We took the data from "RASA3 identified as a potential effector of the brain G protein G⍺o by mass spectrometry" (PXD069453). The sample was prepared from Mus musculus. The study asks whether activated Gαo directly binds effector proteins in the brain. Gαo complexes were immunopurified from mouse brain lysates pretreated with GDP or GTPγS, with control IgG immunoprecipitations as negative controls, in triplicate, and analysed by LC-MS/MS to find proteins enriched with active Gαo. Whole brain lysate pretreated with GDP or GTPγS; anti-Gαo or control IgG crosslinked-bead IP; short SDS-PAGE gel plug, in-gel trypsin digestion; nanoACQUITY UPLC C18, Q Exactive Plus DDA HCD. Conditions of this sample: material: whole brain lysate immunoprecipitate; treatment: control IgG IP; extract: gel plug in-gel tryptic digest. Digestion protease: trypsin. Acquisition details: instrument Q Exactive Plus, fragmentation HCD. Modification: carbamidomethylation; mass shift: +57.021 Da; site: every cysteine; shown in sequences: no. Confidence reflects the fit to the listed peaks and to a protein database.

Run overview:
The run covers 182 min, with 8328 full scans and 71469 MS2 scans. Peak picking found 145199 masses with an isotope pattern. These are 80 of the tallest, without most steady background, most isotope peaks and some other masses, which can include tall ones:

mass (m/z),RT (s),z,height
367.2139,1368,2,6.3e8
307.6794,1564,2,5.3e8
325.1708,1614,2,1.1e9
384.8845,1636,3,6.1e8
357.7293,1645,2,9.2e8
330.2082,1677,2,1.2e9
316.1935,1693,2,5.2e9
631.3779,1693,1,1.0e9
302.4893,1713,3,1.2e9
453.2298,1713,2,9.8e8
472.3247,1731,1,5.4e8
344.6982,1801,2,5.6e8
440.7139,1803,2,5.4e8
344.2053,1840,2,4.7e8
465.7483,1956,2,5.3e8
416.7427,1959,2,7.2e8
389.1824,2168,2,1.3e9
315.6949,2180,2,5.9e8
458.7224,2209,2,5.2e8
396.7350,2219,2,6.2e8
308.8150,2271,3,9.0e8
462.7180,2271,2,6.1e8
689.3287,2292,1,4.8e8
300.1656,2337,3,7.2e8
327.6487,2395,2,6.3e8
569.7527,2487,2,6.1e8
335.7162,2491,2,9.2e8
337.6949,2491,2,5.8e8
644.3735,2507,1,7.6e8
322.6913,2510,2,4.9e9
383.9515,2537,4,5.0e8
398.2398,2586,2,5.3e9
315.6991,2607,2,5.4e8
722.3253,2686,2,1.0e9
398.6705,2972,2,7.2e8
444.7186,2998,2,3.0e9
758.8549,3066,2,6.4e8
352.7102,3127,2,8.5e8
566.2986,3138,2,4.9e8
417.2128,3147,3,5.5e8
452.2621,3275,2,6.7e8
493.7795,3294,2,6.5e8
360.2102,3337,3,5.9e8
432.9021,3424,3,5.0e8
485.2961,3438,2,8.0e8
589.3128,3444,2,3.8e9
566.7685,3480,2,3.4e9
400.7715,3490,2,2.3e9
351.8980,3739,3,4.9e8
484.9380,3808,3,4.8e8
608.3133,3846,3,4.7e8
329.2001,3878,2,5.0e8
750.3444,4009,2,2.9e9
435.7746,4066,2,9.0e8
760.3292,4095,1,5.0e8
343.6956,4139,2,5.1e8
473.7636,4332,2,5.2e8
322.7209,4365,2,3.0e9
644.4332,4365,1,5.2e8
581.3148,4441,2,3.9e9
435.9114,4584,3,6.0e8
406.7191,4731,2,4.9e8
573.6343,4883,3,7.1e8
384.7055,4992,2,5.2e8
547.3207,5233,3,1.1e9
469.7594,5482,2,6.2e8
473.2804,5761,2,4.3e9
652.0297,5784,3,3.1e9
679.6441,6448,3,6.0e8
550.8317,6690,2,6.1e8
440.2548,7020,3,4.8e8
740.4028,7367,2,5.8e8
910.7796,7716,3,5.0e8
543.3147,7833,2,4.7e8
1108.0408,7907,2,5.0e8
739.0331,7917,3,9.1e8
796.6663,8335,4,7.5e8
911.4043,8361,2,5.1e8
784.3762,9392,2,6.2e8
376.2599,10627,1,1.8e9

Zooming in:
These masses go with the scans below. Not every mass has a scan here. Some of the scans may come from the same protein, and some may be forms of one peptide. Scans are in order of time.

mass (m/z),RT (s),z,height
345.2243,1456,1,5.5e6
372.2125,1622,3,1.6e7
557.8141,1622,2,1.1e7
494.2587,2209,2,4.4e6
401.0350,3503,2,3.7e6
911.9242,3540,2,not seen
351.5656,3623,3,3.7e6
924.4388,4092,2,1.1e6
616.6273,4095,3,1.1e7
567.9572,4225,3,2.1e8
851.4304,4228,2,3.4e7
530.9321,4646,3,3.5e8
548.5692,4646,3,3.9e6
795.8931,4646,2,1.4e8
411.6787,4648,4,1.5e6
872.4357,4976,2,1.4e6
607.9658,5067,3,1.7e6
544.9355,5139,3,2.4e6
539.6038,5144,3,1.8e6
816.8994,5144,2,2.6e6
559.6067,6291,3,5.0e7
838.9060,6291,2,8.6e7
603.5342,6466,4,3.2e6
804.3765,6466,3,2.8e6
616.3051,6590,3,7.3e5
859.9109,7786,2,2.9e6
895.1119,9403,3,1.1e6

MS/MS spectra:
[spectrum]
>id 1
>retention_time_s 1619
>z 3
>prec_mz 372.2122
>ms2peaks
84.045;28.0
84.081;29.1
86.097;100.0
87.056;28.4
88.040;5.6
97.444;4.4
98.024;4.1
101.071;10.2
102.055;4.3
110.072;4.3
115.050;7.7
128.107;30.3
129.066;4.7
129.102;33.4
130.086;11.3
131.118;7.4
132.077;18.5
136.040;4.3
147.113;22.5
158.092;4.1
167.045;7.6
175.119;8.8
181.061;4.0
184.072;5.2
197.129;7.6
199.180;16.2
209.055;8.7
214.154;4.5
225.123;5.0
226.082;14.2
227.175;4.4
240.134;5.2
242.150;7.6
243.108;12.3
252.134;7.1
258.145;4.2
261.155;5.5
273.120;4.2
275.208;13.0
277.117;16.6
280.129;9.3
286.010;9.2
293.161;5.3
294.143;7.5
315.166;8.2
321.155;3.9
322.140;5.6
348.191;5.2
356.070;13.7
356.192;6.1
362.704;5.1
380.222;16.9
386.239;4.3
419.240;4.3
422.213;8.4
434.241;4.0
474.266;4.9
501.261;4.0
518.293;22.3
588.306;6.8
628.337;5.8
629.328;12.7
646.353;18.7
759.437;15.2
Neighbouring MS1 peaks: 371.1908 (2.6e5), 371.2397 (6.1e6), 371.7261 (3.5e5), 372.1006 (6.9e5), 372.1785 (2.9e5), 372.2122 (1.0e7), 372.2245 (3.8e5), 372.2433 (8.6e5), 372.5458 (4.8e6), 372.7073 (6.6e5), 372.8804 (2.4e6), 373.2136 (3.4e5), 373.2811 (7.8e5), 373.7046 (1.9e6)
ID: NQILQNEKK [high, 99%]
Annotated peaks: [(86.10, "imm L/I"), (129.10, "y1-H2O"), (84.08, "imm K-NH3"), (87.06, "a1"), (84.05, "imm E-H2O"), (147.11, "y1"), (518.29, "y4"), (646.35, "y5"), (380.22, "y6++"), (199.18, "IL-CO internal"), (759.44, "y6"), (226.08, "b2-NH3"), (275.21, "y2"), (629.33, "y5-NH3"), (243.11, "b2"), (130.09, "y1-NH3"), (101.07, "imm Q"), (315.17, "y5-NH3++"), (242.15, "QI internal"), (356.19, "b3"), (628.34, "y5-H2O"), (240.13, "EK-H2O internal"), (214.15, "QI-CO internal"), (227.18, "IL internal"), (102.06, "imm E"), (386.24, "y3-H2O"), (258.15, "EK internal")]

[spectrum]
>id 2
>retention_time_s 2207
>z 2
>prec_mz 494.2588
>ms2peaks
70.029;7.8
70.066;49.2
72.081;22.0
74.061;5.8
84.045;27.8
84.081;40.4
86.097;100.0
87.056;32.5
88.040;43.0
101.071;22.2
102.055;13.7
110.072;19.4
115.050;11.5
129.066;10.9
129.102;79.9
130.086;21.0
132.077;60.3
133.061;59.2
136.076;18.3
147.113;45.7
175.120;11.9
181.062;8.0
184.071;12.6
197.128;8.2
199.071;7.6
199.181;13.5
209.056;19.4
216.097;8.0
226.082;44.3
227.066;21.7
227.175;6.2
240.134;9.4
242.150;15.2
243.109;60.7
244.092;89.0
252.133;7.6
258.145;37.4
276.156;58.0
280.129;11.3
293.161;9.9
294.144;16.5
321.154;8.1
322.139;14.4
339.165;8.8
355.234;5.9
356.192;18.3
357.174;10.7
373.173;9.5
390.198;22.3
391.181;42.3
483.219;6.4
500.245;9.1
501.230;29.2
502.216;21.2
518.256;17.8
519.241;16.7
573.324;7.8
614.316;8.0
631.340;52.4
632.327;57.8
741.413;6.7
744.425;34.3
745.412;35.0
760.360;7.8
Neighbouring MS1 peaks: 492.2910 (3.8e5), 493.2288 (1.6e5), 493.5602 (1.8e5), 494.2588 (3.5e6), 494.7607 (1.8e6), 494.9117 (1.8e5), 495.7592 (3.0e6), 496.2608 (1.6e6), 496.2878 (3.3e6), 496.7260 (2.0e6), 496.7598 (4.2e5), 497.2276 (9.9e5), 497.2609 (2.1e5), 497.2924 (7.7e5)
Compared with scan 1, this peptide measures about 127.11 Da lighter. Recurring here: that scan's b2, b3 and y1. Moved by the same mass: scan 1's y4 to 391.18 (y3 here), y5 to 519.24 (y4 here), y6 to 632.33 (y5 here).
ID: NQILQN(deam)EK [medium, 70%]; else N(deam)QILQNEK [very low, 15%]; else NQILQ(deam)NEK [very low, 5%]
The site of the modification is ambiguous.
Annotated peaks (top candidate): [(86.10, "imm L/I"), (129.10, "y1-H2O"), (243.11, "b2"), (276.16, "y2"), (632.33, "y5"), (147.11, "y1"), (226.08, "b2-NH3"), (391.18, "y3"), (84.08, "imm K-NH3"), (258.15, "y2-H2O"), (745.41, "y6"), (87.06, "a1"), (501.23, "y4-H2O"), (84.05, "imm E-H2O"), (101.07, "imm Q"), (502.22, "y4-NH3"), (130.09, "y1-NH3"), (356.19, "b3"), (519.24, "y4"), (102.06, "imm E"), (357.17, "LQN(deam) internal"), (373.17, "y3-H2O"), (339.17, "b3-NH3"), (614.32, "y5-H2O"), (355.23, "QIL internal")]

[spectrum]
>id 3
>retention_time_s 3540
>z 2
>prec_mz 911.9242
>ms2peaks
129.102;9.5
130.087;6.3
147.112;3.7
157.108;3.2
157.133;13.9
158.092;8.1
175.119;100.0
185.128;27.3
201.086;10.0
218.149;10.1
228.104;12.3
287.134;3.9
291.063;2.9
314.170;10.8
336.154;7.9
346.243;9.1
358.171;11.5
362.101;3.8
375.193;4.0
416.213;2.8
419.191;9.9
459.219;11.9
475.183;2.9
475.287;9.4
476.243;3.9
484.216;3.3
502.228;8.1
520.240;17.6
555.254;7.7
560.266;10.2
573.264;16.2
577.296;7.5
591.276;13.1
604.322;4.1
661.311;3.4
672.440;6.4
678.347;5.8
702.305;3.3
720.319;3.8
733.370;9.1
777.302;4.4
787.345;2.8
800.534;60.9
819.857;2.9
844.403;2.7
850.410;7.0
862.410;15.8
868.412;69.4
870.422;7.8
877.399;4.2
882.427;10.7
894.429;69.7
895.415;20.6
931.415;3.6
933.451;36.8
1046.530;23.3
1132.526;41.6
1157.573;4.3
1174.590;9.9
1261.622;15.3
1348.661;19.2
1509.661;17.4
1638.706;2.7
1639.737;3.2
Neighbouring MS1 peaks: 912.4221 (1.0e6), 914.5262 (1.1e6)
ID: unknown

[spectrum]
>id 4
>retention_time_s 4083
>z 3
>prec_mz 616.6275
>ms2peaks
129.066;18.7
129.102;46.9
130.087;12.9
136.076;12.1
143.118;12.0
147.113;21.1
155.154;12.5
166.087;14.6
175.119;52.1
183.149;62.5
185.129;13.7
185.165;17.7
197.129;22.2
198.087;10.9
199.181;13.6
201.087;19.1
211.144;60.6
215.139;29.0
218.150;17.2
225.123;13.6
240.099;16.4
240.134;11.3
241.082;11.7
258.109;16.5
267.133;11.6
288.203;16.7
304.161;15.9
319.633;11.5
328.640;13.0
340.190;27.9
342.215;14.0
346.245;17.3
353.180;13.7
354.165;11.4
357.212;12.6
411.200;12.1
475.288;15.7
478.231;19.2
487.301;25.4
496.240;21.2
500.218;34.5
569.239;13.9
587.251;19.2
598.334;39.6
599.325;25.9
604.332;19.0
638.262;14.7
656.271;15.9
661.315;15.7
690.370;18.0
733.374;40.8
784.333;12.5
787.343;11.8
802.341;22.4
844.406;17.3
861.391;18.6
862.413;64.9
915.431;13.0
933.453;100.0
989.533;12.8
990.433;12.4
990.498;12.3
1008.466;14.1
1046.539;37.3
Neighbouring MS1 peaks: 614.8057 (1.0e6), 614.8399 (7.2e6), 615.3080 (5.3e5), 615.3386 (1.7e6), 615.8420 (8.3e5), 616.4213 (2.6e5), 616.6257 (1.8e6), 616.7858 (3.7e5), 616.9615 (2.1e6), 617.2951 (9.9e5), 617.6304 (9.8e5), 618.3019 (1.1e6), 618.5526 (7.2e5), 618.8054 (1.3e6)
ID: (+26)-IAECSSQLAEEEEKAK [fairly high, 90%]
Annotated peaks: [(933.45, "y8"), (862.41, "y7"), (183.15, "a2"), (211.14, "b2"), (129.10, "y1-H2O"), (733.37, "y6"), (1046.54, "y9"), (500.22, "b4"), (340.19, "b3"), (802.34, "b7"), (147.11, "y1"), (587.25, "b5"), (201.09, "AE internal"), (604.33, "y5"), (346.25, "y3"), (844.41, "y7-H2O"), (218.15, "y2"), (656.27, "b6-H2O"), (475.29, "y4"), (569.24, "b5-H2O"), (185.13, "LA internal"), (915.43, "b8"), (130.09, "y1-NH3"), (784.33, "b7-H2O")]

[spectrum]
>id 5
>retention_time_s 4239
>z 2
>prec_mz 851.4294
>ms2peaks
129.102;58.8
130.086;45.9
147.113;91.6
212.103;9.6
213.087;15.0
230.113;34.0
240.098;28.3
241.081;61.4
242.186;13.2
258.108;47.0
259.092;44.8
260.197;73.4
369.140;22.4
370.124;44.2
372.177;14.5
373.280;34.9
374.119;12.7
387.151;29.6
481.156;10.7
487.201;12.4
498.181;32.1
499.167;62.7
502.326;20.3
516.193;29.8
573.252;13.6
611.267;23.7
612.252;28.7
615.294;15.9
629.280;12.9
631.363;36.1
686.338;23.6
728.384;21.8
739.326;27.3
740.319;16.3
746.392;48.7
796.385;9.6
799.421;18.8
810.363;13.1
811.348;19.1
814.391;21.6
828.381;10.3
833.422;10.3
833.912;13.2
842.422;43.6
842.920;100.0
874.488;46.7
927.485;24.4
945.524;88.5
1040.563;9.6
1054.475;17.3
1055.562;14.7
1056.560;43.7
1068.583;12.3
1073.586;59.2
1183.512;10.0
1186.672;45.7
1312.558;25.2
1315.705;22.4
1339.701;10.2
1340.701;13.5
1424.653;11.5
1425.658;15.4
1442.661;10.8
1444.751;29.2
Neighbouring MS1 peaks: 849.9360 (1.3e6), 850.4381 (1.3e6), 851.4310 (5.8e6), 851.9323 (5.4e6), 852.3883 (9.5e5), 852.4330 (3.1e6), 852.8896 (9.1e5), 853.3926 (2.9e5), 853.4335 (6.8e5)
ID: QEEELQAKDEELLK [high, 99%]
Annotated peaks: [(842.92, "precursor-NH3++"), (147.11, "y1"), (945.52, "y8"), (260.20, "y2"), (499.17, "b4-NH3"), (241.08, "b2-NH3"), (1073.59, "y9"), (129.10, "y1-H2O"), (746.39, "y6"), (258.11, "b2"), (874.49, "y7"), (130.09, "y1-NH3"), (1186.67, "y10"), (259.09, "EE internal"), (370.12, "b3-NH3"), (1056.56, "y9-NH3"), (842.42, "precursor-H2O++"), (631.36, "y5"), (373.28, "y3"), (230.11, "a2"), (498.18, "b4-H2O"), (516.19, "b4"), (387.15, "b3"), (1444.75, "y12"), (612.25, "b5-NH3"), (240.10, "b2-H2O"), (739.33, "b6-H2O"), (1312.56, "b11-NH3"), (611.27, "b5-H2O"), (1315.71, "y11"), (369.14, "b3-H2O"), (728.38, "y6-H2O"), (502.33, "y4"), (811.35, "b7-NH3"), (1054.48, "b9-NH3"), (1425.66, "b12-H2O iso1"), (372.18, "EEL internal"), (242.19, "y2-H2O"), (810.36, "b7-H2O"), (629.28, "b5"), (374.12, "DEE internal"), (487.20, "DEEL internal"), (1424.65, "b12-H2O"), (1442.66, "b12"), (828.38, "b7"), (1183.51, "b10-NH3")]

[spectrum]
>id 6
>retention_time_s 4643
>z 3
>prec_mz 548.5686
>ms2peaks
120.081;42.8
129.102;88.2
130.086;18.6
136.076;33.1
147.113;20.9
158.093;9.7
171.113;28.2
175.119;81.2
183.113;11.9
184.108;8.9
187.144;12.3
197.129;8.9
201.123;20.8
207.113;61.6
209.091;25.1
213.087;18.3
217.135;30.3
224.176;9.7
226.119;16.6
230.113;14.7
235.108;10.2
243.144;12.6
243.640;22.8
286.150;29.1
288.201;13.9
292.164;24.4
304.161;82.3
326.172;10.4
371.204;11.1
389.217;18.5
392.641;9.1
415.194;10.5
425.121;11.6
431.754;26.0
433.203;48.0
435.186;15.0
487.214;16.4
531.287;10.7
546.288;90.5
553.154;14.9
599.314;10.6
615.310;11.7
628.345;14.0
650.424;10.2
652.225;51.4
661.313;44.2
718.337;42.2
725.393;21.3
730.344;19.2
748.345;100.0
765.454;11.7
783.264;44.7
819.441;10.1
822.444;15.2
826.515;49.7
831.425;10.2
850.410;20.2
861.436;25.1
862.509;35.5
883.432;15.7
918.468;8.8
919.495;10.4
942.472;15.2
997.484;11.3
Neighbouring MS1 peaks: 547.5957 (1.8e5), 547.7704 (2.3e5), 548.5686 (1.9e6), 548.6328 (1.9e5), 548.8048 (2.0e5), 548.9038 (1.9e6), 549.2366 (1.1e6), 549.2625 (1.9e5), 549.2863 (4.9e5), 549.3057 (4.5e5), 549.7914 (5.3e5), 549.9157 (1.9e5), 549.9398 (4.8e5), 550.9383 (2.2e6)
ID: NKQEVMISDLEER with an iron(III) ion in place of three protons (+52.911 Da) (unlocalised) [fairly high, 90%]
Annotated peaks: [(748.35, "y6"), (546.29, "y4"), (304.16, "y2"), (175.12, "y1"), (652.23, "b5"), (433.20, "y3"), (783.26, "b6"), (661.31, "y5"), (286.15, "y2-H2O"), (861.44, "y7"), (201.12, "IS internal"), (226.12, "b2-NH3"), (553.15, "b4"), (243.14, "b2"), (183.11, "IS-H2O internal"), (371.20, "b3"), (415.19, "y3-H2O"), (158.09, "y1-NH3")]

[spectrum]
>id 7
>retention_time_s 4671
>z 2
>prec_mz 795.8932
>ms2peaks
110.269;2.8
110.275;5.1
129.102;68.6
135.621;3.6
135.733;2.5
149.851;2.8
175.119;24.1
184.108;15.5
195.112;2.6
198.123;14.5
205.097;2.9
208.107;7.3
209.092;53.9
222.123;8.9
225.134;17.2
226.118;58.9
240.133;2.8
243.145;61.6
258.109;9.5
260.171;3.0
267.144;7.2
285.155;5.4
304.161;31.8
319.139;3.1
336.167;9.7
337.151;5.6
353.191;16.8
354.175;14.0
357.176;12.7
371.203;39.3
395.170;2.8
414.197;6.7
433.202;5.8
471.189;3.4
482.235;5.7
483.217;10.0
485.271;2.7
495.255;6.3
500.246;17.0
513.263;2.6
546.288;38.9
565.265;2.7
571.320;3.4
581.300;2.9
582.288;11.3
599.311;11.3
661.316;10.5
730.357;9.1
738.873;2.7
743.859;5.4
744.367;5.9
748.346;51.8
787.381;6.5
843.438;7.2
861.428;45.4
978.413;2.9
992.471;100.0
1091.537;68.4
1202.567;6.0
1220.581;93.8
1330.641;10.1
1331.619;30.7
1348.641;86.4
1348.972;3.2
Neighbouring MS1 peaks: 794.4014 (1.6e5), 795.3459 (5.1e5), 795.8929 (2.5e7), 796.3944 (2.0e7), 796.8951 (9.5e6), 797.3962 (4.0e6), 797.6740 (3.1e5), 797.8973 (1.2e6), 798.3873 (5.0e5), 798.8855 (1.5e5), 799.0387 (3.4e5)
Against scan 6, the neutral mass is about 52.91 Da lighter. Recurring here: that scan's b3, y1, y2, y3, y4, y5, y6 and y7. Shifted by that mass: scan 6's b4 to 500.25, b5 to 599.31, b6 to 730.36.
ID: NKQEVMISDLEER [high, 99%]
Annotated peaks: [(992.47, "y8"), (1220.58, "y10"), (1348.64, "y11"), (1091.54, "y9"), (243.15, "b2"), (226.12, "b2-NH3"), (748.35, "y6"), (861.43, "y7"), (371.20, "b3"), (546.29, "y4"), (304.16, "y2"), (1331.62, "y11-NH3"), (175.12, "y1"), (225.13, "b2-H2O"), (500.25, "b4"), (353.19, "b3-H2O"), (354.18, "b3-NH3"), (357.18, "QEV internal"), (582.29, "b5-NH3"), (599.31, "b5"), (661.32, "y5"), (483.22, "b4-NH3"), (258.11, "QE internal"), (730.36, "b6"), (843.44, "b7"), (787.38, "precursor-NH3++"), (1202.57, "y10-H2O"), (433.20, "y3"), (482.24, "b4-H2O"), (571.32, "a5"), (581.30, "b5-H2O"), (738.87, "y12++"), (485.27, "KQEV internal")]

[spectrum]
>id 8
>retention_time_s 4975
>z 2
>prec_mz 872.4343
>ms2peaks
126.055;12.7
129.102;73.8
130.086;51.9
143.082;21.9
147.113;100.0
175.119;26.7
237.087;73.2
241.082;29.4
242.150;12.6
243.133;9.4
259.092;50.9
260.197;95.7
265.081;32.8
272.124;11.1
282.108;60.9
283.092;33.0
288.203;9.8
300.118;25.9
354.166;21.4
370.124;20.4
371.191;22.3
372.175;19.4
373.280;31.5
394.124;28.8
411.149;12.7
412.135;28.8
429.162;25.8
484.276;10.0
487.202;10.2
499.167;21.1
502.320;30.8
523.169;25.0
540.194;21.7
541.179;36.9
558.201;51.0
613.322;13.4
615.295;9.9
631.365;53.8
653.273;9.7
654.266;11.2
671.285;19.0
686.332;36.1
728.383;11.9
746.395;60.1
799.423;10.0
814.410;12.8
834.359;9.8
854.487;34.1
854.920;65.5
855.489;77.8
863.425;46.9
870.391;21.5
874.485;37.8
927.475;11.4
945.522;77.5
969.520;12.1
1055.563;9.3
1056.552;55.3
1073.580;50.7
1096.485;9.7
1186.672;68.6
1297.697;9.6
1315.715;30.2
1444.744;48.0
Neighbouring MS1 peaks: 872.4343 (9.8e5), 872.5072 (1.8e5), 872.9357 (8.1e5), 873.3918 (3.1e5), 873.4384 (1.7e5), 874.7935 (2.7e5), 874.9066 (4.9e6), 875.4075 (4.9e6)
ID: unknown

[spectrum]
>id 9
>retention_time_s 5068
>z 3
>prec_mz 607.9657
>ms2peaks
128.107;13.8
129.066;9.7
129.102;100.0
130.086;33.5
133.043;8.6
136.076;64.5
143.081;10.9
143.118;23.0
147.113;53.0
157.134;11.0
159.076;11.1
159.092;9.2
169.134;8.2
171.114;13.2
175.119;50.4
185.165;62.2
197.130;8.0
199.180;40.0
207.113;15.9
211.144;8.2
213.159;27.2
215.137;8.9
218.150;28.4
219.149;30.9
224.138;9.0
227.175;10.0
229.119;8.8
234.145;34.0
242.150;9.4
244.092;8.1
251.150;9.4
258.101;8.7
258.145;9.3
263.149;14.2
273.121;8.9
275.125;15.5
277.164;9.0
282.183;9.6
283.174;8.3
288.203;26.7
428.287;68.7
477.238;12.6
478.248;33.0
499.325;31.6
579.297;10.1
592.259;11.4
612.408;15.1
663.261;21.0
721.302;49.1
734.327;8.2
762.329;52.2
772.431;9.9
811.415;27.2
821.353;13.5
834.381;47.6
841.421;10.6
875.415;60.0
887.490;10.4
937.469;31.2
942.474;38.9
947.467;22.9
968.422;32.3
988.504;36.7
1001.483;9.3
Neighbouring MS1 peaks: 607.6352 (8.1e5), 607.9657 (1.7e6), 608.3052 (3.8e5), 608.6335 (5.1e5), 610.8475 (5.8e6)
ID: KM(ox)EEEVLLLEDQN(deam)SK [medium, 70%]; else KM(ox)EEEVLLLEDQ(deam)NSK [very low, 30%]
The site of the modification is ambiguous.
Annotated peaks (top candidate): [(129.10, "y1-H2O"), (875.42, "b7"), (147.11, "y1"), (762.33, "b6"), (721.30, "y6"), (834.38, "y7"), (988.50, "b8"), (234.15, "y2"), (130.09, "y1-NH3"), (811.42, "b7-CH4SO"), (947.47, "y8"), (663.26, "b5"), (477.24, "y4"), (592.26, "y5")]

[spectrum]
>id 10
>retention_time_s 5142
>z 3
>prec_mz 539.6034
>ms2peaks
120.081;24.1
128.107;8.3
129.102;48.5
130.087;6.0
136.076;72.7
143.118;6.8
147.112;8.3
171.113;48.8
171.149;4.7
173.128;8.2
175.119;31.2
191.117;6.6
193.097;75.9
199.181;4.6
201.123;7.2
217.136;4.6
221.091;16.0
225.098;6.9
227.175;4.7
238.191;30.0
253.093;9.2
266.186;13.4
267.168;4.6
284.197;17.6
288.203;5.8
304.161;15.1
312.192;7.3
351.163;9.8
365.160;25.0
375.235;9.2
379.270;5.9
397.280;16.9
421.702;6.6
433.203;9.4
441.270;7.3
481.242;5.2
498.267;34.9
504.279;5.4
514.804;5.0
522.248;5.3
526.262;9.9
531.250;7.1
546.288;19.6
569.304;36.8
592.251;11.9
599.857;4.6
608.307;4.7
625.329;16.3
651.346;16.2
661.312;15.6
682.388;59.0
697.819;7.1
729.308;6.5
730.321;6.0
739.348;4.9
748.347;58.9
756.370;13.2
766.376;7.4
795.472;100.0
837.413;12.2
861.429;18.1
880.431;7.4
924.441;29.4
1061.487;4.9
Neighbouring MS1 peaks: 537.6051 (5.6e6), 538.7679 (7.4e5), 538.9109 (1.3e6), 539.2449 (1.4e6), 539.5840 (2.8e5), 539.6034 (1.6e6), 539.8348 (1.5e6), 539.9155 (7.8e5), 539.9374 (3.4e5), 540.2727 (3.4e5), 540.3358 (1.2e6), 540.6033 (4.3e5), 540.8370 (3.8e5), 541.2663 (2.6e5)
Relative to scan 7, the neutral mass is about 26.02 Da heavier. The peaks in common include scan 7's y1, y2, y3, y4, y5, y6 and y7. Moved by the same mass: scan 7's b4 to 526.26, b5 to 625.33, b6 to 756.37.
ID: (+26)-NKQEVMISDLEER [medium, 70%]
Annotated peaks: [(748.35, "y6"), (498.27, "a4"), (175.12, "y1"), (546.29, "y4"), (861.43, "y7"), (625.33, "b5"), (661.31, "y5"), (304.16, "y2"), (756.37, "b6"), (526.26, "b4"), (433.20, "y3"), (739.35, "b6-NH3"), (608.31, "b5-NH3")]

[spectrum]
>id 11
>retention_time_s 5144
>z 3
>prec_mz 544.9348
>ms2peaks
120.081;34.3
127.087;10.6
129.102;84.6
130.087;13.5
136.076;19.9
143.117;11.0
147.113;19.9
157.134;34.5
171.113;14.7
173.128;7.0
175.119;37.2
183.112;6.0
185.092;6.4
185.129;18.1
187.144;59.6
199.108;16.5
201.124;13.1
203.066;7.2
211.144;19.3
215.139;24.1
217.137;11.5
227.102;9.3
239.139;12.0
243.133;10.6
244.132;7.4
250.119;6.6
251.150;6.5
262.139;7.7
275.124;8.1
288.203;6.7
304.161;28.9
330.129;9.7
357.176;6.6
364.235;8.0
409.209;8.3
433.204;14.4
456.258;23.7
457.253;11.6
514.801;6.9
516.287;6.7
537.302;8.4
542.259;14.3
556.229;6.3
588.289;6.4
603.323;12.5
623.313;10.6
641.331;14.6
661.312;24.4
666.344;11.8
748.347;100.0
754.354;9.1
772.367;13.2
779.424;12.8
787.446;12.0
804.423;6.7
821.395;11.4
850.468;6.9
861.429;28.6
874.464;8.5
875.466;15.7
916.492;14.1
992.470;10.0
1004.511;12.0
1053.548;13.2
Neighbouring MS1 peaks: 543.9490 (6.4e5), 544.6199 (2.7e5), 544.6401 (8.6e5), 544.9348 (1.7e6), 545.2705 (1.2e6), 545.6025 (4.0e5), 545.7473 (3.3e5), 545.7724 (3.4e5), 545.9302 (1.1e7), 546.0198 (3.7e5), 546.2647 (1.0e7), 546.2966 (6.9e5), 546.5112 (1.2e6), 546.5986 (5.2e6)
Compared with scan 7, the neutral mass is about 42.01 Da heavier. The peaks in common include scan 7's y1, y2, y3, y5, y6, y7 and y8. Shifted by that mass: that scan's b4 to 542.26, b5 to 641.33, b6 to 772.37.
ID: (ac)-NKQEVMISDLEER [fairly high, 85%]
Annotated peaks: [(748.35, "y6"), (175.12, "y1"), (304.16, "y2"), (861.43, "y7"), (661.31, "y5"), (641.33, "b5"), (433.20, "y3"), (542.26, "b4"), (772.37, "b6"), (623.31, "b5-H2O"), (992.47, "y8"), (754.35, "b6-H2O"), (357.18, "QEV internal")]

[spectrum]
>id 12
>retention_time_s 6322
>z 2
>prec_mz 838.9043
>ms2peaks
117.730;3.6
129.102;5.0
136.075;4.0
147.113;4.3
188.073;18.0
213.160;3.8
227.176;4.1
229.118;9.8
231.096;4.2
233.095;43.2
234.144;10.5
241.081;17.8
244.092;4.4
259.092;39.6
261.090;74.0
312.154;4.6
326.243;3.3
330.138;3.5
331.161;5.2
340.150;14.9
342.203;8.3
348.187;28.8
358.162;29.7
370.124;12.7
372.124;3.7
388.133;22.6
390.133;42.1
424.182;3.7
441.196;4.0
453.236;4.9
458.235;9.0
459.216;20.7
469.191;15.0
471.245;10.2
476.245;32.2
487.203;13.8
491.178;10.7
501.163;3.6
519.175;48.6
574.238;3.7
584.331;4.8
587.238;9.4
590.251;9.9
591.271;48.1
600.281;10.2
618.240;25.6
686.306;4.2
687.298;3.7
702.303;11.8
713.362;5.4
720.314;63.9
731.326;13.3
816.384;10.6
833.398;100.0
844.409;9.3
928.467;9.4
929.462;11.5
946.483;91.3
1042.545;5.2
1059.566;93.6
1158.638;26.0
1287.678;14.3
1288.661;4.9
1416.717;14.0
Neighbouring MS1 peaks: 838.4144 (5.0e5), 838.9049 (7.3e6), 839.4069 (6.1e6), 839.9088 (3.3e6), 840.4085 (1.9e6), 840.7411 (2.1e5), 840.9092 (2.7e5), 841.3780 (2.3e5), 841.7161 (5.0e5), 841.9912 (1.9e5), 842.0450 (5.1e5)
ID: MEEEVLLLEDQNSK [high, 99%]
Annotated peaks: [(833.40, "y7"), (1059.57, "y9"), (946.48, "y8"), (261.09, "b2"), (720.31, "y6"), (519.18, "b4"), (591.27, "y5"), (233.10, "a2"), (390.13, "b3"), (259.09, "EE internal"), (476.25, "y4"), (358.16, "EEV internal"), (348.19, "y3"), (1158.64, "y10"), (618.24, "b5"), (388.13, "EEE internal"), (459.22, "y4-NH3"), (241.08, "EE-H2O internal"), (340.15, "EEV-H2O internal"), (1287.68, "y11"), (1416.72, "y12"), (487.20, "EEEV internal"), (731.33, "b6"), (370.12, "EEE-H2O internal"), (702.30, "y6-H2O"), (929.46, "y8-NH3"), (491.18, "a4"), (234.14, "y2"), (471.25, "EEVL internal"), (590.25, "a5"), (229.12, "EV internal"), (928.47, "y8-H2O"), (844.41, "b7"), (458.24, "y4-H2O"), (342.20, "EVL internal"), (331.16, "y3-NH3"), (1042.55, "y9-NH3"), (129.10, "y1-H2O"), (244.09, "DQ internal"), (147.11, "y1"), (231.10, "EE-CO internal"), (227.18, "LL internal"), (213.16, "VL internal"), (372.12, "b3-H2O"), (501.16, "b4-H2O"), (330.14, "QNS internal"), (326.24, "VLL internal")]

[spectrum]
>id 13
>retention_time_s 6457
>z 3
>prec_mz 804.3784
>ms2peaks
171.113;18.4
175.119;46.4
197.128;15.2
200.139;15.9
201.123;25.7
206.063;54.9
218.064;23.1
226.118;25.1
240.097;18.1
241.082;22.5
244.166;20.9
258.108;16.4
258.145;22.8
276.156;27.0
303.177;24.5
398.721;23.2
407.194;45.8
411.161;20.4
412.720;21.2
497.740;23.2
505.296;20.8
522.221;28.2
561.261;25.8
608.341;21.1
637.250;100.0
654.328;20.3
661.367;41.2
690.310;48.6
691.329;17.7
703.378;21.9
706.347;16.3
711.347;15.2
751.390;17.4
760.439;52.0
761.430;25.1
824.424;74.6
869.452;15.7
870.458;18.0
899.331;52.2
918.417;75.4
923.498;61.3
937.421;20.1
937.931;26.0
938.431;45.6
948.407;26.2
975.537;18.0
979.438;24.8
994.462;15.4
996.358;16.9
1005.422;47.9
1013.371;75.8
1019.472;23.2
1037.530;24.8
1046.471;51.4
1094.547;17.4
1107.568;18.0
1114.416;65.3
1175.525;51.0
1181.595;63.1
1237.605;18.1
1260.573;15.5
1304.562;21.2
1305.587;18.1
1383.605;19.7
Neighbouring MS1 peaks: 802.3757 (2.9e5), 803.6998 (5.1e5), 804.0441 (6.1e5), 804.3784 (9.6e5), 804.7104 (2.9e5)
ID: (ac)-KMQAHIQDLEEQLDEEEGAR [fairly high, 85%]
Annotated peaks: [(918.42, "y8"), (1046.47, "y9"), (1175.53, "y10"), (690.31, "y6"), (175.12, "y1"), (561.26, "y5"), (303.18, "y3"), (497.74, "b8++"), (1304.56, "y11"), (171.11, "b1"), (240.10, "EGA-H2O internal"), (1107.57, "b9"), (751.39, "b6"), (258.11, "EGA internal"), (994.46, "b8")]

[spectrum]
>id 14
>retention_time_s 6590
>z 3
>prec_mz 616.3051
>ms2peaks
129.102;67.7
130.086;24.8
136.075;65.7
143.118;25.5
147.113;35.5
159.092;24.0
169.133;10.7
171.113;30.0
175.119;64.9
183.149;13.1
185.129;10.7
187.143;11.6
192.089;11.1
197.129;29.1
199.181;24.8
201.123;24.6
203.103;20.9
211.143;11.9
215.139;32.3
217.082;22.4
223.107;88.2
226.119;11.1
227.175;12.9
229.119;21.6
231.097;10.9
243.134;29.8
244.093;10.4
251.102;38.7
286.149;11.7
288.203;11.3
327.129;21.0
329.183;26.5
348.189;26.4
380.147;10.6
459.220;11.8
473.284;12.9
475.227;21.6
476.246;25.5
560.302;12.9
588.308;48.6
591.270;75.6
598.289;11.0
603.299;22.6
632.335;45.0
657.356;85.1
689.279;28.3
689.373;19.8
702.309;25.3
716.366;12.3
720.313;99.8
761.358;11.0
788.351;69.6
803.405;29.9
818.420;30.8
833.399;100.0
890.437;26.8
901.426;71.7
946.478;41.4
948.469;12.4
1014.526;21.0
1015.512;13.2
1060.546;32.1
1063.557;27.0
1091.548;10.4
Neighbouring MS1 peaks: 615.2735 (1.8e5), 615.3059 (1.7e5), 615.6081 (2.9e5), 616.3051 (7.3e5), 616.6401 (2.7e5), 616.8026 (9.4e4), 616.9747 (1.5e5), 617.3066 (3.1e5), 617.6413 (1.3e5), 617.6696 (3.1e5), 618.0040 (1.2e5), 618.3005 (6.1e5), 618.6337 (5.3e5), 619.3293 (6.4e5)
Against scan 12, this peptide measures about 170.10 Da heavier. The peaks in common include that scan's y1, y3, y4, y5, y6, y7 and y8. Moved by the same mass: scan 12's b4 to 689.28 (b5 here), b5 to 788.35 (b6 here), b6 to 901.43 (b7 here), b7 to 1014.53 (b8 here).
ID: (ac)-KMEEEVLLLEDQNSK [medium, 75%]
Annotated peaks: [(833.40, "y7"), (720.31, "y6"), (591.27, "y5"), (901.43, "b7"), (788.35, "b6"), (129.10, "y1-H2O"), (946.48, "y8"), (147.11, "y1"), (171.11, "b1"), (689.28, "b5"), (348.19, "y3"), (143.12, "a1"), (476.25, "y4"), (702.31, "y6-H2O"), (130.09, "y1-NH3"), (1014.53, "b8"), (459.22, "y4-NH3")]

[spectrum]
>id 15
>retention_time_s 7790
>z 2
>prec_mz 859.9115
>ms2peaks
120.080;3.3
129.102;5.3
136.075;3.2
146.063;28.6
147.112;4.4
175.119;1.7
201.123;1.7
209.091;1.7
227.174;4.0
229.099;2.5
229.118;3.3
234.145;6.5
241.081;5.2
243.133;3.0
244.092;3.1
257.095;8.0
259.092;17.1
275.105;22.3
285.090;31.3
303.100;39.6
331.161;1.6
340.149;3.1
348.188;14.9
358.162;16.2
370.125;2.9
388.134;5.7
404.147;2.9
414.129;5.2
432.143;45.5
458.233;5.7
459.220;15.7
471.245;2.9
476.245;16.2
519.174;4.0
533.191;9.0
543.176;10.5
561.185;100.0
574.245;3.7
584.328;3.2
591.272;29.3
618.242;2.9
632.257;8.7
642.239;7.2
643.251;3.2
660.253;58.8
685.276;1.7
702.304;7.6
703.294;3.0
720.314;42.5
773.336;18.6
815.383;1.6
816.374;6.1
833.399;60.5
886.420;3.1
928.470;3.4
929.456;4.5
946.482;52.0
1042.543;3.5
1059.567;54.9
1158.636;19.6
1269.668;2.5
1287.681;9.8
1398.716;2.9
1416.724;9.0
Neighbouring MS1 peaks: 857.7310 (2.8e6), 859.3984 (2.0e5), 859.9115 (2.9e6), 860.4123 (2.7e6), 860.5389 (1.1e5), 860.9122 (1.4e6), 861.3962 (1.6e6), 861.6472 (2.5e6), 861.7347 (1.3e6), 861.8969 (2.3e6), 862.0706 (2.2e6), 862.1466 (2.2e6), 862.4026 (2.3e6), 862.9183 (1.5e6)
Relative to scan 12, this peptide measures about 42.01 Da heavier. Shared peaks include that scan's y5, y6, y7, y8, y9, y10, y11 and y12. Moved by the same mass: that scan's b2 to 303.10, b3 to 432.14, b4 to 561.19, b5 to 660.25, b6 to 773.34.
ID: (+26)-M(ox)EEEVLLLEDQNSK [medium, 80%]
Annotated peaks: [(561.19, "b4"), (833.40, "y7"), (660.25, "b5"), (1059.57, "y9"), (946.48, "y8"), (432.14, "b3"), (720.31, "y6"), (303.10, "b2"), (285.09, "b2-H2O"), (591.27, "y5"), (146.06, "a1"), (275.11, "a2"), (1158.64, "y10"), (773.34, "b6"), (259.09, "EE internal"), (358.16, "EEV internal"), (476.25, "y4"), (459.22, "y4-NH3"), (348.19, "y3"), (543.18, "b4-H2O"), (1287.68, "y11"), (533.19, "a4"), (1416.72, "y12"), (632.26, "a5"), (702.30, "y6-H2O"), (642.24, "b5-H2O"), (234.15, "y2"), (816.37, "y7-NH3"), (388.13, "EEE internal"), (458.23, "y4-H2O"), (129.10, "y1-H2O"), (241.08, "EE-H2O internal"), (414.13, "b3-H2O"), (929.46, "y8-NH3"), (147.11, "y1"), (227.17, "LL internal"), (574.25, "y5-NH3"), (1042.54, "y9-NH3"), (928.47, "y8-H2O"), (229.12, "EV internal"), (340.15, "EEV-H2O internal"), (886.42, "b7"), (244.09, "DQ internal"), (243.13, "LE internal"), (703.29, "y6-NH3"), (471.25, "EEVL internal"), (404.15, "a3"), (370.13, "EEE-H2O internal"), (1398.72, "y12-H2O"), (1269.67, "y11-H2O"), (201.12, "EV-CO internal"), (331.16, "y3-NH3"), (815.38, "y7-H2O")]

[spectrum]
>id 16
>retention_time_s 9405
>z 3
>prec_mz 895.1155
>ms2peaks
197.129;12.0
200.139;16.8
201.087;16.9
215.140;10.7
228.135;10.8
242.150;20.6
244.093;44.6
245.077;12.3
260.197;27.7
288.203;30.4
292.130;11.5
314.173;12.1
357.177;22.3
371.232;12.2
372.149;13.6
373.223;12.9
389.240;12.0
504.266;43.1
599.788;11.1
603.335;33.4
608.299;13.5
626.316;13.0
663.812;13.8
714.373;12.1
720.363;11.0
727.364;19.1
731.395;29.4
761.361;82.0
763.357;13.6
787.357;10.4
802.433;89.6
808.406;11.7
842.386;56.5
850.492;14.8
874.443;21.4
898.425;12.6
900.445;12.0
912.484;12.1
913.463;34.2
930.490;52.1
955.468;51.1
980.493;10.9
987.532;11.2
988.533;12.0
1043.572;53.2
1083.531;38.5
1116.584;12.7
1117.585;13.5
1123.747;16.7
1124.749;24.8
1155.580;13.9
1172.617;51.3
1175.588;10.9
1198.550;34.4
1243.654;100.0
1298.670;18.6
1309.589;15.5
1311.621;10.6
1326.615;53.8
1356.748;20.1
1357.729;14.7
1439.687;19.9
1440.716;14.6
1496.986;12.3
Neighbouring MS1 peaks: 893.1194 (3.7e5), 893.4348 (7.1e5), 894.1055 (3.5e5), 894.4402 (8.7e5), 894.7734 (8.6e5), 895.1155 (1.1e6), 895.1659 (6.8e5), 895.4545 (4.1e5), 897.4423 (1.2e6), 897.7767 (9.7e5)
ID: unassigned

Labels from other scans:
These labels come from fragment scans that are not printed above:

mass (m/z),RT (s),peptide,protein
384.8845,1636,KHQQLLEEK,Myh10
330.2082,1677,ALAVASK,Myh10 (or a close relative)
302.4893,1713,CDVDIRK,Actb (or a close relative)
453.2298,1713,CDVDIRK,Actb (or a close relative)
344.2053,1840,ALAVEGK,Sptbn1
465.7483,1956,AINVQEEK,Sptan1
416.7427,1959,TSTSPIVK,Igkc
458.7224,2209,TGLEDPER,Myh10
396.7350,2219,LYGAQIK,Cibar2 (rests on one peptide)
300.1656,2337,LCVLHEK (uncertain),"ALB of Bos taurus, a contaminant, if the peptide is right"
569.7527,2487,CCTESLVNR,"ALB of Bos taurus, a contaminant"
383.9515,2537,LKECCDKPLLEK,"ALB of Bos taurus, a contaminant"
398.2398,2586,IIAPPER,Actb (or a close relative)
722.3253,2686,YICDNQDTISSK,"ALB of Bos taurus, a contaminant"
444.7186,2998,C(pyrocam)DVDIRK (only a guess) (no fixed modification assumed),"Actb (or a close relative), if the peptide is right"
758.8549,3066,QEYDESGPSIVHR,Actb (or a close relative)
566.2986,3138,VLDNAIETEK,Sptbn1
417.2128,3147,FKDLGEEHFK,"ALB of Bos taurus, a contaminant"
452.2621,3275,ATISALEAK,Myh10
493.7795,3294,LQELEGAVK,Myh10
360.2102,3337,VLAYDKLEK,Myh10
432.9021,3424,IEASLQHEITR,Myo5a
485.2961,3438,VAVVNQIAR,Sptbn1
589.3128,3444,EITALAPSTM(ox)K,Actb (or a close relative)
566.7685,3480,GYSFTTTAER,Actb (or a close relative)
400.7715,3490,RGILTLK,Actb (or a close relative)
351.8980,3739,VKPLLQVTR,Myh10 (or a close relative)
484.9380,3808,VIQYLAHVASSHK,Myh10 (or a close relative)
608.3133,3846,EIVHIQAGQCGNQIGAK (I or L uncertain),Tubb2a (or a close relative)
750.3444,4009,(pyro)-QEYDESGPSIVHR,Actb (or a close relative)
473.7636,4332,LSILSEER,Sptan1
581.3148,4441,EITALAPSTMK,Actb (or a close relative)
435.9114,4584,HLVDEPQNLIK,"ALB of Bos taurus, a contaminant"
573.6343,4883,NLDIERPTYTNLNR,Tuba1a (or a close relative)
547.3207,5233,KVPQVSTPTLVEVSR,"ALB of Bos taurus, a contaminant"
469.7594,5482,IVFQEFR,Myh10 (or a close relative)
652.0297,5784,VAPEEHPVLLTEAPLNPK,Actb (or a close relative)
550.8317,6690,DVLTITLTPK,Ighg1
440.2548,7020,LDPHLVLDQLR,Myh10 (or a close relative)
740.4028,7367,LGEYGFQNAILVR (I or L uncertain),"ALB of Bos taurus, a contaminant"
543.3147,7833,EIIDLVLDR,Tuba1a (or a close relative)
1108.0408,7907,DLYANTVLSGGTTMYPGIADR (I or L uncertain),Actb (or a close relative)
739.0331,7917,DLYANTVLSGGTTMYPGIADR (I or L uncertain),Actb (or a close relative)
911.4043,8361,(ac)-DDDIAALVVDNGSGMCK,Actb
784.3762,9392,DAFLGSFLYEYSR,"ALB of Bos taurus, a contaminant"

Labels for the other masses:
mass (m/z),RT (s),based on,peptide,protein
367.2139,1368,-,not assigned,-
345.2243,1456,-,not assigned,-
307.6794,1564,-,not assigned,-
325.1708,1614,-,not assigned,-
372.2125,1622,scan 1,NQILQNEKK,Myh10
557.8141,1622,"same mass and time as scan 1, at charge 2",NQILQNEKK,Myh10
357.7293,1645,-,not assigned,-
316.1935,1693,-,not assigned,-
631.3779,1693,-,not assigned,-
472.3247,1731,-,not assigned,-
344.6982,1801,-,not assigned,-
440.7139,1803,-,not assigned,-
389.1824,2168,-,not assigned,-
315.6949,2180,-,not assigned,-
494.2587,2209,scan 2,NQILQN(deam)EK (site uncertain),Myh10
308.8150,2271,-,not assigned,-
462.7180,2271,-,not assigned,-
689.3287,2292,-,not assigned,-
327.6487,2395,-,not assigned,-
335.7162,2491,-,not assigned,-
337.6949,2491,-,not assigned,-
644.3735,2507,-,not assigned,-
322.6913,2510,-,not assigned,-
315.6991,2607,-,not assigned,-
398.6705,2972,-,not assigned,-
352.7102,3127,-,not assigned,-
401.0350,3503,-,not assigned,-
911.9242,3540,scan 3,not assigned,-
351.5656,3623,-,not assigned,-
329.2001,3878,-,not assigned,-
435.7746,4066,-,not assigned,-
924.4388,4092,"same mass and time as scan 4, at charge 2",(+26)-IAECSSQLAEEEEKAK,Myh10
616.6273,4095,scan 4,(+26)-IAECSSQLAEEEEKAK,Myh10
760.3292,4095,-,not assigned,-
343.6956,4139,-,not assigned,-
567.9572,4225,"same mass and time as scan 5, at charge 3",QEEELQAKDEELLK,Myh10
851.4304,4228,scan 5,QEEELQAKDEELLK,Myh10
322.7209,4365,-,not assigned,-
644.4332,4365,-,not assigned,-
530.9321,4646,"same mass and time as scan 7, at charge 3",NKQEVMISDLEER,Myh10
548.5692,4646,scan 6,NKQEVMISDLEER + an iron(III) ion in place of three protons (+52.911 Da) (site open),Myh10
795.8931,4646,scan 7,NKQEVMISDLEER,Myh10
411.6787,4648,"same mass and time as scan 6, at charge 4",NKQEVMISDLEER + an iron(III) ion in place of three protons (+52.911 Da) (site open),Myh10
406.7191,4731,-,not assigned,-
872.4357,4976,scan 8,not assigned,-
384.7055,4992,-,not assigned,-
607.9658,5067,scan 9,KM(ox)EEEVLLLEDQN(deam)SK (site uncertain),Myh10
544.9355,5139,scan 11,(ac)-NKQEVMISDLEER,Myh10
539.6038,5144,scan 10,(+26)-NKQEVMISDLEER (uncertain),"Myh10, if the peptide is right"
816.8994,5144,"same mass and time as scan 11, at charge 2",(ac)-NKQEVMISDLEER,Myh10
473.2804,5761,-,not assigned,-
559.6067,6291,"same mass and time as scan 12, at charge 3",MEEEVLLLEDQNSK,Myh10
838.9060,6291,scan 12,MEEEVLLLEDQNSK,Myh10
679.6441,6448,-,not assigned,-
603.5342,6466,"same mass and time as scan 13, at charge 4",(ac)-KMQAHIQDLEEQLDEEEGAR,Myh10
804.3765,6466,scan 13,(ac)-KMQAHIQDLEEQLDEEEGAR,Myh10
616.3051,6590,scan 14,(ac)-KMEEEVLLLEDQNSK (uncertain),"Myh10, if the peptide is right"
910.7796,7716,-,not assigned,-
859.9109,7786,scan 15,(+26)-M(ox)EEEVLLLEDQNSK (uncertain),"Myh10, if the peptide is right"
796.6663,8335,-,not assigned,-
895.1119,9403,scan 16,not assigned,-
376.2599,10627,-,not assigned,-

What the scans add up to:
- Scans 1, 2, 4, 5, 6, 7, 9, 11, 12 and 13: 8 peptides of Myosin-10 (Myh10, Q61879). These scans cover residues 850-863, 938-966, 982-996, 1008-1023 and 1030-1042 of its 1976 residues. Scans 10, 14 and 15 may belong here too.